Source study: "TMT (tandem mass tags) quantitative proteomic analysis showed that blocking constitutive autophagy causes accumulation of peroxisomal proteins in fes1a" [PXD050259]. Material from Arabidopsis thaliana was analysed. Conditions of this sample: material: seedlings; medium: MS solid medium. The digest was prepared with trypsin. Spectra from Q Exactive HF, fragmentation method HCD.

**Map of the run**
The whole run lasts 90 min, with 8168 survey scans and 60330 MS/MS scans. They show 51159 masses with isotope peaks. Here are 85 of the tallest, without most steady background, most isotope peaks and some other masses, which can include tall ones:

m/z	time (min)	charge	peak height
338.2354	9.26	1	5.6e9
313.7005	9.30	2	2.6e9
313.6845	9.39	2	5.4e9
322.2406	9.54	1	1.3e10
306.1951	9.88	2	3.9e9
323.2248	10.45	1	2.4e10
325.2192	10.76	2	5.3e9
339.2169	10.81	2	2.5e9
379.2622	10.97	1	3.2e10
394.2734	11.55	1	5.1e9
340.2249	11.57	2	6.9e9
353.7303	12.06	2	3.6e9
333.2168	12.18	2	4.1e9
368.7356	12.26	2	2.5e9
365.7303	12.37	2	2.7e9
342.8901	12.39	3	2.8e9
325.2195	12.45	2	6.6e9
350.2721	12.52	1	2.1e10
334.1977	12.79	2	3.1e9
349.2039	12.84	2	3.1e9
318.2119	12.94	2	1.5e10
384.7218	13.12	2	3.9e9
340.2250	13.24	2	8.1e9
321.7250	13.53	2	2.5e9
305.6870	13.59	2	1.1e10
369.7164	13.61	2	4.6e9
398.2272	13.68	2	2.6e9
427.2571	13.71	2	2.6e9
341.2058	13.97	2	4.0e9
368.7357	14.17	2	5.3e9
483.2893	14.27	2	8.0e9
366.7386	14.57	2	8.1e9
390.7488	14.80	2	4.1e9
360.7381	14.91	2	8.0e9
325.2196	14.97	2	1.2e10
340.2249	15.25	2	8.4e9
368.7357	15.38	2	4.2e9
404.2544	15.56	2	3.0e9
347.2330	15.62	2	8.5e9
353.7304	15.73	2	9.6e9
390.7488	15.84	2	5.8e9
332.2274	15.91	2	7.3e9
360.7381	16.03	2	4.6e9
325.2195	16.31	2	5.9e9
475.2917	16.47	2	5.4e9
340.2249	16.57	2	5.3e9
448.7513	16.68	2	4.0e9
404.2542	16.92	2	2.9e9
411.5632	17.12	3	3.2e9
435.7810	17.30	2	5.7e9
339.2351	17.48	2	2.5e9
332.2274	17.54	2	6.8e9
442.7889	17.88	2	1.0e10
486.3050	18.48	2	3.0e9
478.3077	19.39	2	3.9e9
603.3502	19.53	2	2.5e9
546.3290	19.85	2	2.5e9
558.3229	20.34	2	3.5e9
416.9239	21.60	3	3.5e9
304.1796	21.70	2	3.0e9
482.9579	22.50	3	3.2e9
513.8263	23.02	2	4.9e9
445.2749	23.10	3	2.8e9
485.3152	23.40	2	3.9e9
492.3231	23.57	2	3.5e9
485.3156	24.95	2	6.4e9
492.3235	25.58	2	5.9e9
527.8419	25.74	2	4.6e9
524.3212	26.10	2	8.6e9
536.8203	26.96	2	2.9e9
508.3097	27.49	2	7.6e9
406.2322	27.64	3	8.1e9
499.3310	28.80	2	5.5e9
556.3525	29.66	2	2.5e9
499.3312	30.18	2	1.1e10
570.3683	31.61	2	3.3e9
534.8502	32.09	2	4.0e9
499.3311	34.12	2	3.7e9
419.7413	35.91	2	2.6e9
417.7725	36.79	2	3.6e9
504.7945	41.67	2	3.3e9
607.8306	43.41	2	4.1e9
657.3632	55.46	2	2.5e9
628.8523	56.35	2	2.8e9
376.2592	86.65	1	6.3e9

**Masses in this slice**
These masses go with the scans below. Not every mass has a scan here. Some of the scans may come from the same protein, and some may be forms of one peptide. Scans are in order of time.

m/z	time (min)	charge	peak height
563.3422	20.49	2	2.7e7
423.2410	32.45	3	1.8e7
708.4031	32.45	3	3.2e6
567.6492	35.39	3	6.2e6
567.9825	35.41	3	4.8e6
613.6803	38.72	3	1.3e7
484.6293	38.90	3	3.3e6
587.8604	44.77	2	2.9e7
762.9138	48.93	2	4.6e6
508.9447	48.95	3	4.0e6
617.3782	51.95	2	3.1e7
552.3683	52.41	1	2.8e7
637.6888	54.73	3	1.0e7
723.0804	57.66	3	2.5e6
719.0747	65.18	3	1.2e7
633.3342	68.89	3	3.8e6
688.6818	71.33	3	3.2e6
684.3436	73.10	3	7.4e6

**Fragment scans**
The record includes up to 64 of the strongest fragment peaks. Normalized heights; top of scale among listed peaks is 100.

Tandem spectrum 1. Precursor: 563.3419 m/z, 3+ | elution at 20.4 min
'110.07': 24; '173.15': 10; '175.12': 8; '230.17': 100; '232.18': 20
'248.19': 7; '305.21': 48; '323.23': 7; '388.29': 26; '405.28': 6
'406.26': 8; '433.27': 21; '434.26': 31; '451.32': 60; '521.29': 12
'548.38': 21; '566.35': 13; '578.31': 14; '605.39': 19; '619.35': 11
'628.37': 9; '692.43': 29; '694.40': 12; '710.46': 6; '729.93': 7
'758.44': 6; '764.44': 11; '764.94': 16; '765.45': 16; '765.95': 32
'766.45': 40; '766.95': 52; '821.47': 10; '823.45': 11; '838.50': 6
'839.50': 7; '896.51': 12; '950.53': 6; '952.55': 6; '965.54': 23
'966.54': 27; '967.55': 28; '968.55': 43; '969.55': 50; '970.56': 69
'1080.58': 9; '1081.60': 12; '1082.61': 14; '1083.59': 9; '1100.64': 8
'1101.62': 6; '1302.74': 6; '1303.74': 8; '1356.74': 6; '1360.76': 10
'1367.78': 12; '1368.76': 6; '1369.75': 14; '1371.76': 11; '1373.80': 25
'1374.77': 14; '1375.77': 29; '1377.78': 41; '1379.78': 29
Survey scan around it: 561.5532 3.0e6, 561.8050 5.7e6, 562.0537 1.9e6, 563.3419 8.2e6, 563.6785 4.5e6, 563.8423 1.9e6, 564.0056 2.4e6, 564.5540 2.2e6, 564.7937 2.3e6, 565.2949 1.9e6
Likeliest peptide: no peptide assigned

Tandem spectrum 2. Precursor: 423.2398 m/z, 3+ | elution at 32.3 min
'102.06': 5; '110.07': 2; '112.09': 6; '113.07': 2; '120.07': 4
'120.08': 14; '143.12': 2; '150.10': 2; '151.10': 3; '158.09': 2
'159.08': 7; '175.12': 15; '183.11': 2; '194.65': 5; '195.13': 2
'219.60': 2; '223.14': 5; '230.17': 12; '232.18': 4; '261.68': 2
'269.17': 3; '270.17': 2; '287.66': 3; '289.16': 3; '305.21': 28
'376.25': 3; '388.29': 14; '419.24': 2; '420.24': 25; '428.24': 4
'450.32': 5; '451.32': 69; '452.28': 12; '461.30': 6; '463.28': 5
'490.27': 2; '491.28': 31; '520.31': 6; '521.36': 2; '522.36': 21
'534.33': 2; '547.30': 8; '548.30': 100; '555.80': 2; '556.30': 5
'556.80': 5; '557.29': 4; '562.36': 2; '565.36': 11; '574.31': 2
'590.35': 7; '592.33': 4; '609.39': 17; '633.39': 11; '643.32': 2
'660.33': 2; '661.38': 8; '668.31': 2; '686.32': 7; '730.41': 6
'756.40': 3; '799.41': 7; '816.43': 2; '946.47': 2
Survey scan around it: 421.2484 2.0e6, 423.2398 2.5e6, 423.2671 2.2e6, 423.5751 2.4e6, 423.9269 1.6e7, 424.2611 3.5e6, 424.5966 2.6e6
Likeliest peptide: [TMTpro]-FLEENRR, 0.99
Explained peaks:
- whole tag, 305.21
- y(1), 175.12
- imm F, 120.08
- b(1), 452.28
- b(2), 565.36
- y(6)-NH3, 799.41
- y(5)-NH3, 686.32
- imm R-NH3, 112.09
- y(3)²⁺, 223.14
- y(4)-H2O, 556.30
- imm E, 102.06
- y(3)-NH3, 428.24
- y(4)²⁺, 287.66
- y(4), 574.31
- y(1)-NH3, 158.09
- y(6), 816.43

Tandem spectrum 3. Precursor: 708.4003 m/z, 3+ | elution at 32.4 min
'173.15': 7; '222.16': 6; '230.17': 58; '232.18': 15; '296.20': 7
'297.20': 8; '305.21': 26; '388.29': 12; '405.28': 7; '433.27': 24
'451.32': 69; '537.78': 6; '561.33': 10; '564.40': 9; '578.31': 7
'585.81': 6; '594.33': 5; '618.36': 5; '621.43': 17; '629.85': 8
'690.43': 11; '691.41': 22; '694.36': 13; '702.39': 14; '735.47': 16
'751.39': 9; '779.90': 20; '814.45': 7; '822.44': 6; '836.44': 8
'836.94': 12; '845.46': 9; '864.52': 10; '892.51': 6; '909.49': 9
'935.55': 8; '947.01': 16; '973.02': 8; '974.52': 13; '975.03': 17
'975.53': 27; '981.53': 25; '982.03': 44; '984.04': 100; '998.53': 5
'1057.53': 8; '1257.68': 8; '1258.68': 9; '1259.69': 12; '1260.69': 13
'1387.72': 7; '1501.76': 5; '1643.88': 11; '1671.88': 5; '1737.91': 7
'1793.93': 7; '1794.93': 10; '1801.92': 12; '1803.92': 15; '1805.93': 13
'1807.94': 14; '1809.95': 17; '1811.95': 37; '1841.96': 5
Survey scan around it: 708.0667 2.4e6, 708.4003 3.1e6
Likeliest peptide: [TMTpro]-QQGGRENLAENGIK[TMTpro] via the M+1 peak, 0.99
Explained peaks:
- y(1), 451.32
- whole tag, 305.21
- b(1), 433.27
- b(12)²⁺, 779.90
- y(3), 621.43
- y(4), 735.47
- precursor-NH3³⁺, 702.39
- b(10)²⁺, 694.36
- b(9) 2nd isotope, 1260.69
- b(9) isotope, 1259.69
- b(13)²⁺ isotope, 836.94
- a(13), 1643.88
- b(2), 561.33
- y(5), 864.52
- b(9), 1258.68
- b(11)²⁺, 751.39
- y(2), 564.40
- b(13)²⁺, 836.44
- y(6), 935.55
- b(7)-NH3, 1057.53
- b(9)²⁺, 629.85
- b(10), 1387.72
- a(1), 405.28
- b(5)-NH3, 814.45
- b(7)²⁺, 537.78
- b(8)-NH3²⁺, 585.81
- b(11), 1501.76
- b(13), 1671.88
- b(3), 618.36
- b(8)²⁺, 594.33

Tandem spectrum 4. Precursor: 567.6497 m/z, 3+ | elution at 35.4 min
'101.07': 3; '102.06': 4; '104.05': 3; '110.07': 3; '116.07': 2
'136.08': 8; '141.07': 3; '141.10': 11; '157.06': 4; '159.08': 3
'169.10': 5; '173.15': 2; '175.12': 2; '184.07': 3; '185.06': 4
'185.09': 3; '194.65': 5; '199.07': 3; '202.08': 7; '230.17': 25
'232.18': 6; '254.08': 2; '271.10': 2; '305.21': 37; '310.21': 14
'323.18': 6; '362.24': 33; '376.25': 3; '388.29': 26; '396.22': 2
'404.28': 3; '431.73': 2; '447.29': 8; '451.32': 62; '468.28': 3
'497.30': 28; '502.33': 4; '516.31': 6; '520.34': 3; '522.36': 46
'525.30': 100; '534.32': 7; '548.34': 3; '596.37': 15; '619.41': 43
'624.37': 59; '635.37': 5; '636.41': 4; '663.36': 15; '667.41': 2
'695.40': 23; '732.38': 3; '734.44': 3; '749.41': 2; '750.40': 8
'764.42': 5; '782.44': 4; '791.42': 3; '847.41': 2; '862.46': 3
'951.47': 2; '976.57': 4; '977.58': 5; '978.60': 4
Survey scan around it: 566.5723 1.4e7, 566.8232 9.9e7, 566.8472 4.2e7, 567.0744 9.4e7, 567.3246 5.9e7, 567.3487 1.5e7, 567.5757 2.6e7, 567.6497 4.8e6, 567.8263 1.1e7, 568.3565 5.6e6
Likeliest peptide: [TMTpro]-AASEQAAMNAK[TMTpro] via the M+1 peak, 0.99
Explained peaks:
- y(1), 451.32
- y(2), 522.36
- whole tag, 305.21
- b(4), 663.36
- b(2), 447.29
- b(3), 534.32
- b(3)-H2O, 516.31
- a(4), 635.37
- imm E, 102.06
- b(5), 791.42
- imm Q, 101.07
- imm M, 104.05
- b(1), 376.25
- b(6), 862.46

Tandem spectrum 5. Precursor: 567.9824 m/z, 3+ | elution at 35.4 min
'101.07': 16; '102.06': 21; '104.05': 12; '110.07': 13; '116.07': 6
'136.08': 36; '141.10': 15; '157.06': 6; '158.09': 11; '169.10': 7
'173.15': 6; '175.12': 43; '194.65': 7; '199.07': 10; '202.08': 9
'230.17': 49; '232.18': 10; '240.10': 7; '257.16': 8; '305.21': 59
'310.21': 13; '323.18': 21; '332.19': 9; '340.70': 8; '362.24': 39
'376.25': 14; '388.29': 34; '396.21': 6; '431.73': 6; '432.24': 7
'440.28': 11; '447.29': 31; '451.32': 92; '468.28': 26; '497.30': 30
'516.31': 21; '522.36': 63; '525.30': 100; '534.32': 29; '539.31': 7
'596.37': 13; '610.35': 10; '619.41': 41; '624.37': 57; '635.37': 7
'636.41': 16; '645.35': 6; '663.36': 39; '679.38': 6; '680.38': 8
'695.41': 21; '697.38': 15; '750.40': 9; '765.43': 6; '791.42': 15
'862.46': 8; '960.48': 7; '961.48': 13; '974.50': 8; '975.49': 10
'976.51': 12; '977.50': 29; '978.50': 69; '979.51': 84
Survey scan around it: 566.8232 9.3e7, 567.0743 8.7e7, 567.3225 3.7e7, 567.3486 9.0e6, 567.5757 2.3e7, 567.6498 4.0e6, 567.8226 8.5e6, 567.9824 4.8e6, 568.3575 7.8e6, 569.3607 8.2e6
Likeliest peptide: [TMTpro]-AASEQAAMNAK[TMTpro] via the M+2 peak, 0.99
Explained peaks:
- y(1), 451.32
- y(2), 522.36
- whole tag, 305.21
- b(4), 663.36
- b(2), 447.29
- b(3), 534.32
- imm E, 102.06
- b(3)-H2O, 516.31
- imm Q, 101.07
- y(3), 636.41
- b(5), 791.42
- b(1), 376.25
- imm M, 104.05
- b(6), 862.46
- a(4), 635.37
- b(4)-H2O, 645.35

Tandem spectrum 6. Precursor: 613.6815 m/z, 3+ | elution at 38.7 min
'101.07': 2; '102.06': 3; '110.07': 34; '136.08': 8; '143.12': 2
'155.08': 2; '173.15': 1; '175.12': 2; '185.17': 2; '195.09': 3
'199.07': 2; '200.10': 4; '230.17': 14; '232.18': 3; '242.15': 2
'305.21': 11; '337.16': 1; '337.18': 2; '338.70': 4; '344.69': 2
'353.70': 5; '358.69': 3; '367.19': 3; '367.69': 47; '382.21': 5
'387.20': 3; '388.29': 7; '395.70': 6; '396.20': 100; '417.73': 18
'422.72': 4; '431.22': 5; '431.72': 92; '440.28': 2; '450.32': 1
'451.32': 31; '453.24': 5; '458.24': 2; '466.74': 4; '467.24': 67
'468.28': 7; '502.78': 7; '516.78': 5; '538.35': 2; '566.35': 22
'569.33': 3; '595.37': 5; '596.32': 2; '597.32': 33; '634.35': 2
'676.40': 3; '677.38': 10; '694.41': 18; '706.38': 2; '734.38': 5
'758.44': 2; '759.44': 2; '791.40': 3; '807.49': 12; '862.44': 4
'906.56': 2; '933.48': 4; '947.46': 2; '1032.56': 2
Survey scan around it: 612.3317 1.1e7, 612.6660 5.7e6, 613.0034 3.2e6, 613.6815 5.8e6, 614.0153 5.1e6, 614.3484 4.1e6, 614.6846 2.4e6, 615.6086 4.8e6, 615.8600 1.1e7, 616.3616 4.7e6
Likeliest peptide: [TMTpro]-YEHGAAVIQDK[TMTpro], 0.99
Explained peaks:
- b(4)²⁺, 396.20
- b(5)²⁺, 431.72
- b(6)²⁺, 467.24
- b(3)²⁺, 367.69
- imm H, 110.07
- b(2), 597.32
- y(1), 451.32
- y(2), 566.35
- y(3), 694.41
- y(4), 807.49
- whole tag, 305.21
- y(3)-NH3, 677.38
- imm Y, 136.08
- b(1), 468.28
- b(3), 734.38
- b(7)²⁺, 516.78
- b(5), 862.44
- b(6), 933.48
- y(3)-H2O²⁺, 338.70
- GAA internal, 200.10
- b(5)-H2O²⁺, 422.72
- y(3)-H2O, 676.40
- a(2), 569.33
- b(4)-H2O²⁺, 387.20
- b(3)-H2O²⁺, 358.69
- b(4), 791.40
- imm E, 102.06
- HG internal, 195.09
- a(3), 706.38
- b(6)-H2O²⁺, 458.24
- IQ internal, 242.15
- imm Q, 101.07
- a(1), 440.28
- y(5), 906.56
- HGAA internal, 337.16

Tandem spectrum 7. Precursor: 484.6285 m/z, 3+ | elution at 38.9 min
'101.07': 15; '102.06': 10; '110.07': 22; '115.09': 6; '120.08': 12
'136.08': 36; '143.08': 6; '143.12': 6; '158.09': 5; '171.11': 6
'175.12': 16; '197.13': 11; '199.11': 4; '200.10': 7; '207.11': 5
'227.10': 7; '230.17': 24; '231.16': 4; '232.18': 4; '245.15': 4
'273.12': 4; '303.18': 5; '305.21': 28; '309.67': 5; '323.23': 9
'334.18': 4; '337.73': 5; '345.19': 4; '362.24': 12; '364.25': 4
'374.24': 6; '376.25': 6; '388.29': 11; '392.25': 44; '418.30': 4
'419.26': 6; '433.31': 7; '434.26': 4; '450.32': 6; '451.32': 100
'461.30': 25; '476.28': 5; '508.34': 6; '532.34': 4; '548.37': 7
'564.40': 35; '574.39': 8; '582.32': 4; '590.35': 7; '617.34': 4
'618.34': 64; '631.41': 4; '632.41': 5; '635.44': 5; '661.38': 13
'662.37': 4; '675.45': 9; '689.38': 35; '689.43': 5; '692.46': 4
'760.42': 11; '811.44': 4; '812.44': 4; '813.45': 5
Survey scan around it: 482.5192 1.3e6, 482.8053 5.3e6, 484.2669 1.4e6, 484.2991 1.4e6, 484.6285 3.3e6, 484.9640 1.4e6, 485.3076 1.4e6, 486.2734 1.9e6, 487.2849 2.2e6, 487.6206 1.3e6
Likeliest peptide: [TMTpro]-SPEAAQLK[TMTpro], 0.99
Explained peaks:
- y(1), 451.32
- b(3), 618.34
- b(1), 392.25
- y(2), 564.40
- b(4), 689.38
- whole tag, 305.21
- a(2), 461.30
- imm Q, 101.07
- a(4), 661.38
- b(5), 760.42
- imm E, 102.06
- AQ internal, 200.10
- a(3), 590.35
- PE internal, 227.10
- y(1)-H2O, 433.31
- AA-CO internal, 115.09
- AA internal, 143.08
- y(3), 692.46
- a(1), 364.25
- PE-CO internal, 199.11

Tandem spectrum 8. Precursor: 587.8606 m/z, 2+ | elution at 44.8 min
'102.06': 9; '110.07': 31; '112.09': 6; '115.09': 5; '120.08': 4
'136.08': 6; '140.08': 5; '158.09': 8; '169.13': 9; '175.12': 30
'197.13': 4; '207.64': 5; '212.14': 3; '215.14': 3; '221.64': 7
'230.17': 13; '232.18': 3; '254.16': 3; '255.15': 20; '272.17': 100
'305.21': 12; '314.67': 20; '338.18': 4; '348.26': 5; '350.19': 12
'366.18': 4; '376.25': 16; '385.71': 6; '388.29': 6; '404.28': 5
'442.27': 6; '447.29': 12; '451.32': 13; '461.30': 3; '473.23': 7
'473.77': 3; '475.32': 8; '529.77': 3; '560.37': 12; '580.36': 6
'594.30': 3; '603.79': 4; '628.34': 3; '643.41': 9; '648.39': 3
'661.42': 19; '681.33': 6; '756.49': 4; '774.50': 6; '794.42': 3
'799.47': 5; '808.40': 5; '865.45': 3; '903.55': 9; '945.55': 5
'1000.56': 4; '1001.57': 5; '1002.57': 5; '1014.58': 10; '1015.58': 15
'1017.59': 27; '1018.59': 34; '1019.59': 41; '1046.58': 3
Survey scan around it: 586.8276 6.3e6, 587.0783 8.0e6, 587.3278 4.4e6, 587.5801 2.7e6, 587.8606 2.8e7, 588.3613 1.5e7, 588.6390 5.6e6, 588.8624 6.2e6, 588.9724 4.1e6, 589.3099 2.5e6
Likeliest peptide: [TMTpro]-AALTIEPR, 0.99
Explained peaks:
- y(2), 272.17
- y(1), 175.12
- y(2)-NH3, 255.15
- b(4), 661.42
- b(1), 376.25
- b(2), 447.29
- b(3), 560.37
- whole tag, 305.21
- b(4)-H2O, 643.41
- imm E, 102.06
- b(6), 903.55
- y(1)-NH3, 158.09
- b(5), 774.50
- imm R-NH3, 112.09
- a(1), 348.26
- y(7), 799.47
- b(5)-H2O, 756.49
- y(2)-H2O, 254.16

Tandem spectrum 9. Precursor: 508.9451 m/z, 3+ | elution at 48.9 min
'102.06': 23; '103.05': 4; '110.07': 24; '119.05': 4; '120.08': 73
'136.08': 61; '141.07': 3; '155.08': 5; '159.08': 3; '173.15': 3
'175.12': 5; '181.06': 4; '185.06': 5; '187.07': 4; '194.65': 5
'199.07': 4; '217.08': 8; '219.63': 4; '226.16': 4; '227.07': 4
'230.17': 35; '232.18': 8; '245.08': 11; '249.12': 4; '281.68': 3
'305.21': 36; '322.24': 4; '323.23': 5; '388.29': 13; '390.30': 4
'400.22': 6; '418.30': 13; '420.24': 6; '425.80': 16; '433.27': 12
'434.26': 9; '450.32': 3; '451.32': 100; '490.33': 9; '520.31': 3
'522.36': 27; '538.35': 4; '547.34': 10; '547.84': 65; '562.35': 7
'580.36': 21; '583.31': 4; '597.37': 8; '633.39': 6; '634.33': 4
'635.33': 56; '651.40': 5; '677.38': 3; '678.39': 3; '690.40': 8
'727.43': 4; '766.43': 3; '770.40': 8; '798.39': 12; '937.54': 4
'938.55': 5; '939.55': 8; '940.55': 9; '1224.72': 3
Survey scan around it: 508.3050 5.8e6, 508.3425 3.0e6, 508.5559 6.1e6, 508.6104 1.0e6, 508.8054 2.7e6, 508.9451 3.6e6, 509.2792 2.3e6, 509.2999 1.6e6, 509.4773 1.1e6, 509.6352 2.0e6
Likeliest peptide: [TMTpro]-QSDYFEK[TMTpro], 0.99
Explained peaks:
- y(1), 451.32
- imm F, 120.08
- imm Y, 136.08
- b(3), 635.33
- whole tag, 305.21
- imm E, 102.06
- y(2), 580.36
- b(1), 433.27
- b(4), 798.39
- a(4), 770.40
- y(2)-H2O, 562.35
- y(3), 727.43
- y(1)²⁺, 226.16
- y(2)-H2O²⁺, 281.68
- b(2), 520.31

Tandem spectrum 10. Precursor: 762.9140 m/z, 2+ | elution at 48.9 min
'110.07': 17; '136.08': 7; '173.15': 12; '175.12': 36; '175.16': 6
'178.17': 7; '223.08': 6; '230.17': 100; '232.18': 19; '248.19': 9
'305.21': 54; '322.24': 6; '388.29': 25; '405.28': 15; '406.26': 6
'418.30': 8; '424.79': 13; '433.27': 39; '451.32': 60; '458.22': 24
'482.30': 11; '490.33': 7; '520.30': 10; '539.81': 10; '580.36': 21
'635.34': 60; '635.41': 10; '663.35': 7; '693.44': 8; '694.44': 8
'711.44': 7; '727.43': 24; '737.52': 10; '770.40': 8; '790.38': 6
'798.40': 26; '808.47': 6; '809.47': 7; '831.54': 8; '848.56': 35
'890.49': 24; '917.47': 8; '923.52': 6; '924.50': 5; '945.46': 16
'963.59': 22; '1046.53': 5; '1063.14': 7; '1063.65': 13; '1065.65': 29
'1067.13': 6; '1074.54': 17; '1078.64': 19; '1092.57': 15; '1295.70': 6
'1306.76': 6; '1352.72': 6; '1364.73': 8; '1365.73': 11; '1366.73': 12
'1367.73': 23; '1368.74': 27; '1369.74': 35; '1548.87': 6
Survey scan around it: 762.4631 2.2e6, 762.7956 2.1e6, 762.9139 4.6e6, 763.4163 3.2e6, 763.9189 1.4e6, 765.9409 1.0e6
The same neutral mass as scan 9, in a different charge state and at about the same time. Shared peaks include that scan's b(1), b(2), b(3), b(4), y(1), y(2) and y(3).
Likeliest peptide: [TMTpro]-QSDYFEK[TMTpro], 0.99
Explained peaks:
- y(1), 451.32
- b(3), 635.34
- whole tag, 305.21
- b(1), 433.27
- b(4), 798.40
- y(4), 890.49
- y(3), 727.43
- y(2), 580.36
- y(6)-H2O, 1074.54
- b(5), 945.46
- a(1), 405.28
- b(2), 520.30
- a(4), 770.40
- a(5), 917.47
- imm Y, 136.08

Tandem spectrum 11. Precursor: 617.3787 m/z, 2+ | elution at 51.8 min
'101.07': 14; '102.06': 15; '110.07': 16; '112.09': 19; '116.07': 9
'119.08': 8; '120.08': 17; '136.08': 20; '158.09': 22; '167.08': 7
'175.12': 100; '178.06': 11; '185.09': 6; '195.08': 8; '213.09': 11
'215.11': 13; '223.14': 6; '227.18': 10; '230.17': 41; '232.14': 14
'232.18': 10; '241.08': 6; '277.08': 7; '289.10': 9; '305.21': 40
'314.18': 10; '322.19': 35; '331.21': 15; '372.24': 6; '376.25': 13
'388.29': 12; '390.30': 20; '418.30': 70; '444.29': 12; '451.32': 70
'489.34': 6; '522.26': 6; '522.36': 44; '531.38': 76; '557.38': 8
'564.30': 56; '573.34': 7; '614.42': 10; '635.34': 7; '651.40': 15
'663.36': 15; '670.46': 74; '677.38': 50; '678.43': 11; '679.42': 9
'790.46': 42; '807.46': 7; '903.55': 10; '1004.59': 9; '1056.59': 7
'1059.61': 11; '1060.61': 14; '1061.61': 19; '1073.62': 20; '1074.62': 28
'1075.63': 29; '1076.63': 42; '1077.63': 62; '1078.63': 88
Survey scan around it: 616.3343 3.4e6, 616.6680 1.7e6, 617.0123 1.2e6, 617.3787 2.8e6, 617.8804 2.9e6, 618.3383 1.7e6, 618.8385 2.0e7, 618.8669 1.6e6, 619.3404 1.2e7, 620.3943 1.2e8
Likeliest peptide: [TMTpro]-GSDIIIVGR, 0.99
Explained peaks:
- y(1), 175.12
- y(6), 670.46
- b(3), 564.30
- b(4), 677.38
- b(5), 790.46
- whole tag, 305.21
- y(1)-NH3, 158.09
- imm R-NH3, 112.09
- y(3), 331.21
- y(2), 232.14
- y(2)-NH3, 215.11
- y(4), 444.29
- y(3)-NH3, 314.18
- b(6), 903.55
- y(5), 557.38

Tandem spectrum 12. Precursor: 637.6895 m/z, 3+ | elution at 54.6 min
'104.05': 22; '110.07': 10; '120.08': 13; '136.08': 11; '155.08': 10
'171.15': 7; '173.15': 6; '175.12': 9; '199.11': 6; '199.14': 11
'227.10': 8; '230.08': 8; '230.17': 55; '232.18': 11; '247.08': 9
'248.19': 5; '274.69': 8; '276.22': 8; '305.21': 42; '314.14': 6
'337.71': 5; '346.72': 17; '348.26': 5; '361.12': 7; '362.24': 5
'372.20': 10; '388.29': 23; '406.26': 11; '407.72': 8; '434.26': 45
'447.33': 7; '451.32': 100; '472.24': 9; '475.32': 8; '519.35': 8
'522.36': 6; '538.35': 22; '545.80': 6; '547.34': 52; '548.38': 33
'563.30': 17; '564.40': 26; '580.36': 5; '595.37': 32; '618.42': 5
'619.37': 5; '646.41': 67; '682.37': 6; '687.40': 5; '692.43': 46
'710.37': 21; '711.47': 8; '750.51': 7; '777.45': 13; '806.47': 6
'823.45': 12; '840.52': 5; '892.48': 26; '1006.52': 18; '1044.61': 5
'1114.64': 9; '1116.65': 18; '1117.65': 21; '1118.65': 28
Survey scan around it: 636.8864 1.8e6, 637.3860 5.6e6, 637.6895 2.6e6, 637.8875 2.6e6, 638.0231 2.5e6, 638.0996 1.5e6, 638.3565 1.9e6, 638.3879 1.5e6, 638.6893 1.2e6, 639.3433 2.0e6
Likeliest peptide: [TMTpro]-EIVMDNVNPGSK[TMTpro], 0.99
Explained peaks:
- y(1), 451.32
- b(3), 646.41
- b(2), 547.34
- y(4), 692.43
- b(1), 434.26
- whole tag, 305.21
- y(3), 595.37
- b(5), 892.48
- imm M, 104.05
- y(2), 538.35
- b(6), 1006.52
- y(4)²⁺, 346.72
- b(4), 777.45
- a(1), 406.26
- PG internal, 155.08
- MD internal, 247.08
- a(2), 519.35
- DN internal, 230.08
- MDN internal, 361.12
- y(5), 806.47
- a(3), 618.42
- y(4)-H2O²⁺, 337.71

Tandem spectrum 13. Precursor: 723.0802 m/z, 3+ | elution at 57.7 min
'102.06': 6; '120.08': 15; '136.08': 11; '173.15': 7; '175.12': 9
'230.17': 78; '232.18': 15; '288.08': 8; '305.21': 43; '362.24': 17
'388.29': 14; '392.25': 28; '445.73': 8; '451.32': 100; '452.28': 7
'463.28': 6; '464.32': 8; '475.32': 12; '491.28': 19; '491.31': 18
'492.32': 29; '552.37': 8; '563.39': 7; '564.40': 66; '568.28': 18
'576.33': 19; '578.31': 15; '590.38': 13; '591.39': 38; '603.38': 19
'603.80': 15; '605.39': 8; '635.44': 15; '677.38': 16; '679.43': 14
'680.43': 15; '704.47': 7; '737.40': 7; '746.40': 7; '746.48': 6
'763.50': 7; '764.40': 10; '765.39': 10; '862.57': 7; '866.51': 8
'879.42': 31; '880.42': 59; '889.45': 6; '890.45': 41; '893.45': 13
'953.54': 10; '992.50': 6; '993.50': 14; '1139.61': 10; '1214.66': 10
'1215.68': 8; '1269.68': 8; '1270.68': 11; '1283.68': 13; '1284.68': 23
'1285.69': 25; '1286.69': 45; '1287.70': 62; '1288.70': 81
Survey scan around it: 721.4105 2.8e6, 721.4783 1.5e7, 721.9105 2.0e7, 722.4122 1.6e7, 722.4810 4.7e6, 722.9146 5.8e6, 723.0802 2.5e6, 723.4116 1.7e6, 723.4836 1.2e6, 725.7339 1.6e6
Likeliest peptide: [TMTpro]-DGVTSENQAVVQAIK[TMTpro], 0.99
Explained peaks:
- y(1), 451.32
- y(2), 564.40
- whole tag, 305.21
- a(1), 392.25
- b(3), 576.33
- b(4), 677.38
- y(3), 635.44
- b(6), 893.45
- b(5), 764.40
- y(4), 763.50
- b(5)-H2O, 746.40
- y(5), 862.57
- imm E, 102.06
- y(4)-NH3, 746.48
Probably mixed in: [TMTpro]-GESWDLK[TMTpro], 2+, precursor 721.91. Ions: b(2) 491.28, b(3) 578.31, y(3) 679.43, b(5) 879.42, b(6) 992.50

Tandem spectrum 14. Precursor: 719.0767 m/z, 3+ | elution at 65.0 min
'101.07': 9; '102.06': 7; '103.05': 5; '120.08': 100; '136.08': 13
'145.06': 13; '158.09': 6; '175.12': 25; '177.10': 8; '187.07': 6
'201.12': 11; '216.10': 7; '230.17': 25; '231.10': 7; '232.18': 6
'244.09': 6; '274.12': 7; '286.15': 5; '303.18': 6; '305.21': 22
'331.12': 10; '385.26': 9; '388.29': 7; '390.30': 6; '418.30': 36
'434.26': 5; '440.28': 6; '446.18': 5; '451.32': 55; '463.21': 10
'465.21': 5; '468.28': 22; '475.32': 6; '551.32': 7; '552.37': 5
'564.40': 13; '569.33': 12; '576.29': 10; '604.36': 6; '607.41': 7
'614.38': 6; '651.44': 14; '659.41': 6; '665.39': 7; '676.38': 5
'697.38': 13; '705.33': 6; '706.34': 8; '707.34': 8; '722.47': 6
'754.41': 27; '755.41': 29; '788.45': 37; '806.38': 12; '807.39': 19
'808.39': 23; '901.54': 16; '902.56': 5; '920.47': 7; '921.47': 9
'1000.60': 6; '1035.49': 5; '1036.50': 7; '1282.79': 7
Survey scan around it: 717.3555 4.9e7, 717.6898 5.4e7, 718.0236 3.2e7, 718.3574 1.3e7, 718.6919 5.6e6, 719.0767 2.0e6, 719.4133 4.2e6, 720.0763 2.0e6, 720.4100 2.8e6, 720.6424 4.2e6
Likeliest peptide: [TMTpro]-LPSGELVSGSSDASLK[TMTpro], 0.99
Explained peaks:
- y(1), 451.32
- b(5), 788.45
- b(1), 418.30
- whole tag, 305.21
- b(6), 901.54
- y(3), 651.44
- y(2), 564.40
- imm E, 102.06
- a(1), 390.30
- b(7), 1000.60
- y(4), 722.47
- b(4), 659.41

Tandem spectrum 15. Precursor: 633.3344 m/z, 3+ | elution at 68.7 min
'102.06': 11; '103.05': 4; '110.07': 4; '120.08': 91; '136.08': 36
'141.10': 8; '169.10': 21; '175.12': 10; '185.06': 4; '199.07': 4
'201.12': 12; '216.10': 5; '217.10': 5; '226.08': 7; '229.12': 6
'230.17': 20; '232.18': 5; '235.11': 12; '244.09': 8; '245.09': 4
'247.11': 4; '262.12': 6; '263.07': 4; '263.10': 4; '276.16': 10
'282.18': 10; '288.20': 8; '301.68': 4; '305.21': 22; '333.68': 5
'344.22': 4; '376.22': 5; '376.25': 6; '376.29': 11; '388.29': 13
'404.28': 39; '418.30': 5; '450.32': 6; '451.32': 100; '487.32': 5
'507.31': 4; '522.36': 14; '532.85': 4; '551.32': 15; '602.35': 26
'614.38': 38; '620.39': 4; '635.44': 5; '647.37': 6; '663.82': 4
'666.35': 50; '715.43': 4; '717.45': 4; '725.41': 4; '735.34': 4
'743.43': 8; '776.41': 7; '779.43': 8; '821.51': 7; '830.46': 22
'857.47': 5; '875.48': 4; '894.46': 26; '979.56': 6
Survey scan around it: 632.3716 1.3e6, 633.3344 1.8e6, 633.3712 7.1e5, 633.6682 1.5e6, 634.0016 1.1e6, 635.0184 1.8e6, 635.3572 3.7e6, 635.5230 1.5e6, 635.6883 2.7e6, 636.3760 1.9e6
Likeliest peptide: [TMTpro]-VM[Oxidation]DIDFNEYK[TMTpro], 0.99
Explained peaks:
- y(1), 451.32
- imm F, 120.08
- b(3), 666.35
- b(1), 404.28
- y(2), 614.38
- imm Y, 136.08
- b(5), 894.46
- b(3)-CH4SO, 602.35
- whole tag, 305.21
- b(5)-CH4SO, 830.46
- b(2), 551.32
- DF-CO internal, 235.11
- DI-CO internal, 201.12
- a(1), 376.29
- imm E, 102.06
- y(3), 743.43
- NE internal, 244.09
- b(4), 779.43
- NE-H2O internal, 226.08
- FN internal, 262.12
- DI internal, 229.12
- y(4), 857.47
- b(2)-CH4SO, 487.32
- NE-CO internal, 216.10
- M[Oxidation]D internal, 263.07
- DF internal, 263.10
- y(3)-H2O, 725.41
- b(4)-CH4SO, 715.43

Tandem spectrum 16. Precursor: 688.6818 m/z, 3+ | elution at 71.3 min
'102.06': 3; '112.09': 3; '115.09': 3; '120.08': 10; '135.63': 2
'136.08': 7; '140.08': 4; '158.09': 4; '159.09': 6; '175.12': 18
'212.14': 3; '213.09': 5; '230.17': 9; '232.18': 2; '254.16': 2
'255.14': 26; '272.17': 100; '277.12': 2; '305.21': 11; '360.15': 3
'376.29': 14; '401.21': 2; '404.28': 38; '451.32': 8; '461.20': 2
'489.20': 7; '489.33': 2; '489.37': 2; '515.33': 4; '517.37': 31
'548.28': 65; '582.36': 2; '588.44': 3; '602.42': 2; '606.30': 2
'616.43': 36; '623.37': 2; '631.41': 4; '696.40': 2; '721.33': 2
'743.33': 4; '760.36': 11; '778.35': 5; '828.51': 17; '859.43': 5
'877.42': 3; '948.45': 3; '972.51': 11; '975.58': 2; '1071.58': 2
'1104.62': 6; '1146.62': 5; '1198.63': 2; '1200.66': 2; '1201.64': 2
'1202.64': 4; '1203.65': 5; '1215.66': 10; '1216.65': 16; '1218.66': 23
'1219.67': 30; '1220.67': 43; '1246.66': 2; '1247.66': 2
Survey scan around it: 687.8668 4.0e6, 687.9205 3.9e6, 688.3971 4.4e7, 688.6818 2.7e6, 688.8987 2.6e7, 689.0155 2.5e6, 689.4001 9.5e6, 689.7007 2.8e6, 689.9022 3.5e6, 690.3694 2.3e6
Likeliest peptide: [TMTpro]-EGDN[Deamidated]GVAYAWNMK[TMTpro], 0.75
Explained peaks:
- whole tag, 305.21
- y(1), 451.32
- imm Y, 136.08
- imm W, 159.09
- b(5), 778.35
- b(7), 948.45
- imm E, 102.06
- b(6), 877.42
- y(3), 696.40
- y(2), 582.36
- b(4), 721.33
- b(3), 606.30

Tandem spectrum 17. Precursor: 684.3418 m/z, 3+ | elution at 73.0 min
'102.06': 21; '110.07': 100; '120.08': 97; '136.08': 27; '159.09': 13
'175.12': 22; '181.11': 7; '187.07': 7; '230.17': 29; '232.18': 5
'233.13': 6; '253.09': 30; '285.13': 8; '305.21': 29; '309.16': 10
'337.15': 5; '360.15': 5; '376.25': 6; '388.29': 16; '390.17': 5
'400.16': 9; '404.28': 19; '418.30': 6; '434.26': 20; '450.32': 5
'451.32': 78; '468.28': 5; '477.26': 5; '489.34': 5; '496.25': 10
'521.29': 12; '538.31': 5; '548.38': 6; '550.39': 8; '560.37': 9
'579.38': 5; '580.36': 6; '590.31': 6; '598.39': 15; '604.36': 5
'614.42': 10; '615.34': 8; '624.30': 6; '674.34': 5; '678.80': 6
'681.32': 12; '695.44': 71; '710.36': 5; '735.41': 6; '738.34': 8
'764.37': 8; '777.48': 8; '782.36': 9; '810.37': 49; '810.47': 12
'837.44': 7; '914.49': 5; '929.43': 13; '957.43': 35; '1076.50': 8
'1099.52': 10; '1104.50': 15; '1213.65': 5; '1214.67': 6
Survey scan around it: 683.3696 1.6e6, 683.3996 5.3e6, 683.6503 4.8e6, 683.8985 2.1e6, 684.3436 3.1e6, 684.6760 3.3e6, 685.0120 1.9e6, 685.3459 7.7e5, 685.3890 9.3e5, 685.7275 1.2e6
Likeliest peptide: [TMTpro]-ESC[Carbamidomethyl]EFFHDPFK[TMTpro], 0.99
Explained peaks:
- imm H, 110.07
- imm F, 120.08
- y(1), 451.32
- y(3), 695.44
- b(4), 810.37
- b(5), 957.43
- HD internal, 253.09
- whole tag, 305.21
- imm E, 102.06
- b(1), 434.26
- b(6), 1104.50
- y(2), 598.39
- a(5), 929.43
- b(3), 681.32
- b(2), 521.29
- y(4), 810.47
- a(4), 782.36
- FHD internal, 400.16
- a(6), 1076.50
- FH internal, 285.13
- b(8)²⁺, 678.80
- DPF internal, 360.15

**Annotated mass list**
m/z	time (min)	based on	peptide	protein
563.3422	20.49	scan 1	unknown	-
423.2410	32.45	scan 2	[TMTpro]-FLEENRR	PYRE-F
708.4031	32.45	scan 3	[TMTpro]-QQGGRENLAENGIK[TMTpro] via the M+1 peak	PYRE-F
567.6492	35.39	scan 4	[TMTpro]-AASEQAAMNAK[TMTpro] via the M+1 peak	ACBP4
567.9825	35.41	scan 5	[TMTpro]-AASEQAAMNAK[TMTpro] via the M+2 peak	ACBP4
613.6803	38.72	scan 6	[TMTpro]-YEHGAAVIQDK[TMTpro]	ACBP4
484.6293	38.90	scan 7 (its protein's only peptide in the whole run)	[TMTpro]-SPEAAQLK[TMTpro]	CESA5 (rests on one peptide)
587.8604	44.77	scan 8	[TMTpro]-AALTIEPR	WHY3
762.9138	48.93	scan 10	[TMTpro]-QSDYFEK[TMTpro]	WHY3
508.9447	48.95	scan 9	[TMTpro]-QSDYFEK[TMTpro]	WHY3
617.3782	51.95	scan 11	[TMTpro]-GSDIIIVGR	PYRE-F
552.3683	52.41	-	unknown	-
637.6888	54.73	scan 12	[TMTpro]-EIVMDNVNPGSK[TMTpro]	ACBP4
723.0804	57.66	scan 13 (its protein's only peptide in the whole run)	[TMTpro]-DGVTSENQAVVQAIK[TMTpro]	H15 domain-containing protein (A0A5S9XER3) (rests on one peptide)
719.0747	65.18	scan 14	[TMTpro]-LPSGELVSGSSDASLK[TMTpro]	hypothetical protein (A0A7G2EML3)
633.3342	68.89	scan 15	[TMTpro]-VM[Oxidation]DIDFNEYK[TMTpro]	hypothetical protein (A0A7G2EML3)
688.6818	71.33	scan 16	[TMTpro]-EGDN[Deamidated]GVAYAWNMK[TMTpro] (uncertain)	hypothetical protein (A0A7G2EML3), if the peptide is right
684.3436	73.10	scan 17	[TMTpro]-ESC[Carbamidomethyl]EFFHDPFK[TMTpro]	WHY3 (or a close relative)

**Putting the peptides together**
- Scans 2, 3 and 11: 3 peptides of Uridine 5'-monophosphate synthase (PYRE-F, Q42586). These scans cover residues 151-164, 195-201 and 439-447 of its 476 residues.
- Scans 4, 5, 6 and 12: 3 peptides of Acyl-CoA-binding domain-containing protein 4 (ACBP4, Q9MA55). These scans cover residues 185-195, 527-538 and 635-645 of its 668 residues.
- Scans 8, 9, 10 and 17: 3 peptides of Single-stranded DNA-binding protein WHY3, chloroplastic (WHY3, Q66GR6). These scans cover residues 60-66, 96-103 and 161-171 of its 268 residues. 1 of the peptides could also come from a close relative.
- Scans 14 and 15: 2 peptides of hypothetical protein (AT9943_LOCUS11431, A0A7G2EML3). These scans cover residues 30-39 and 188-203 of its 788 residues. Scan 16 may belong here too.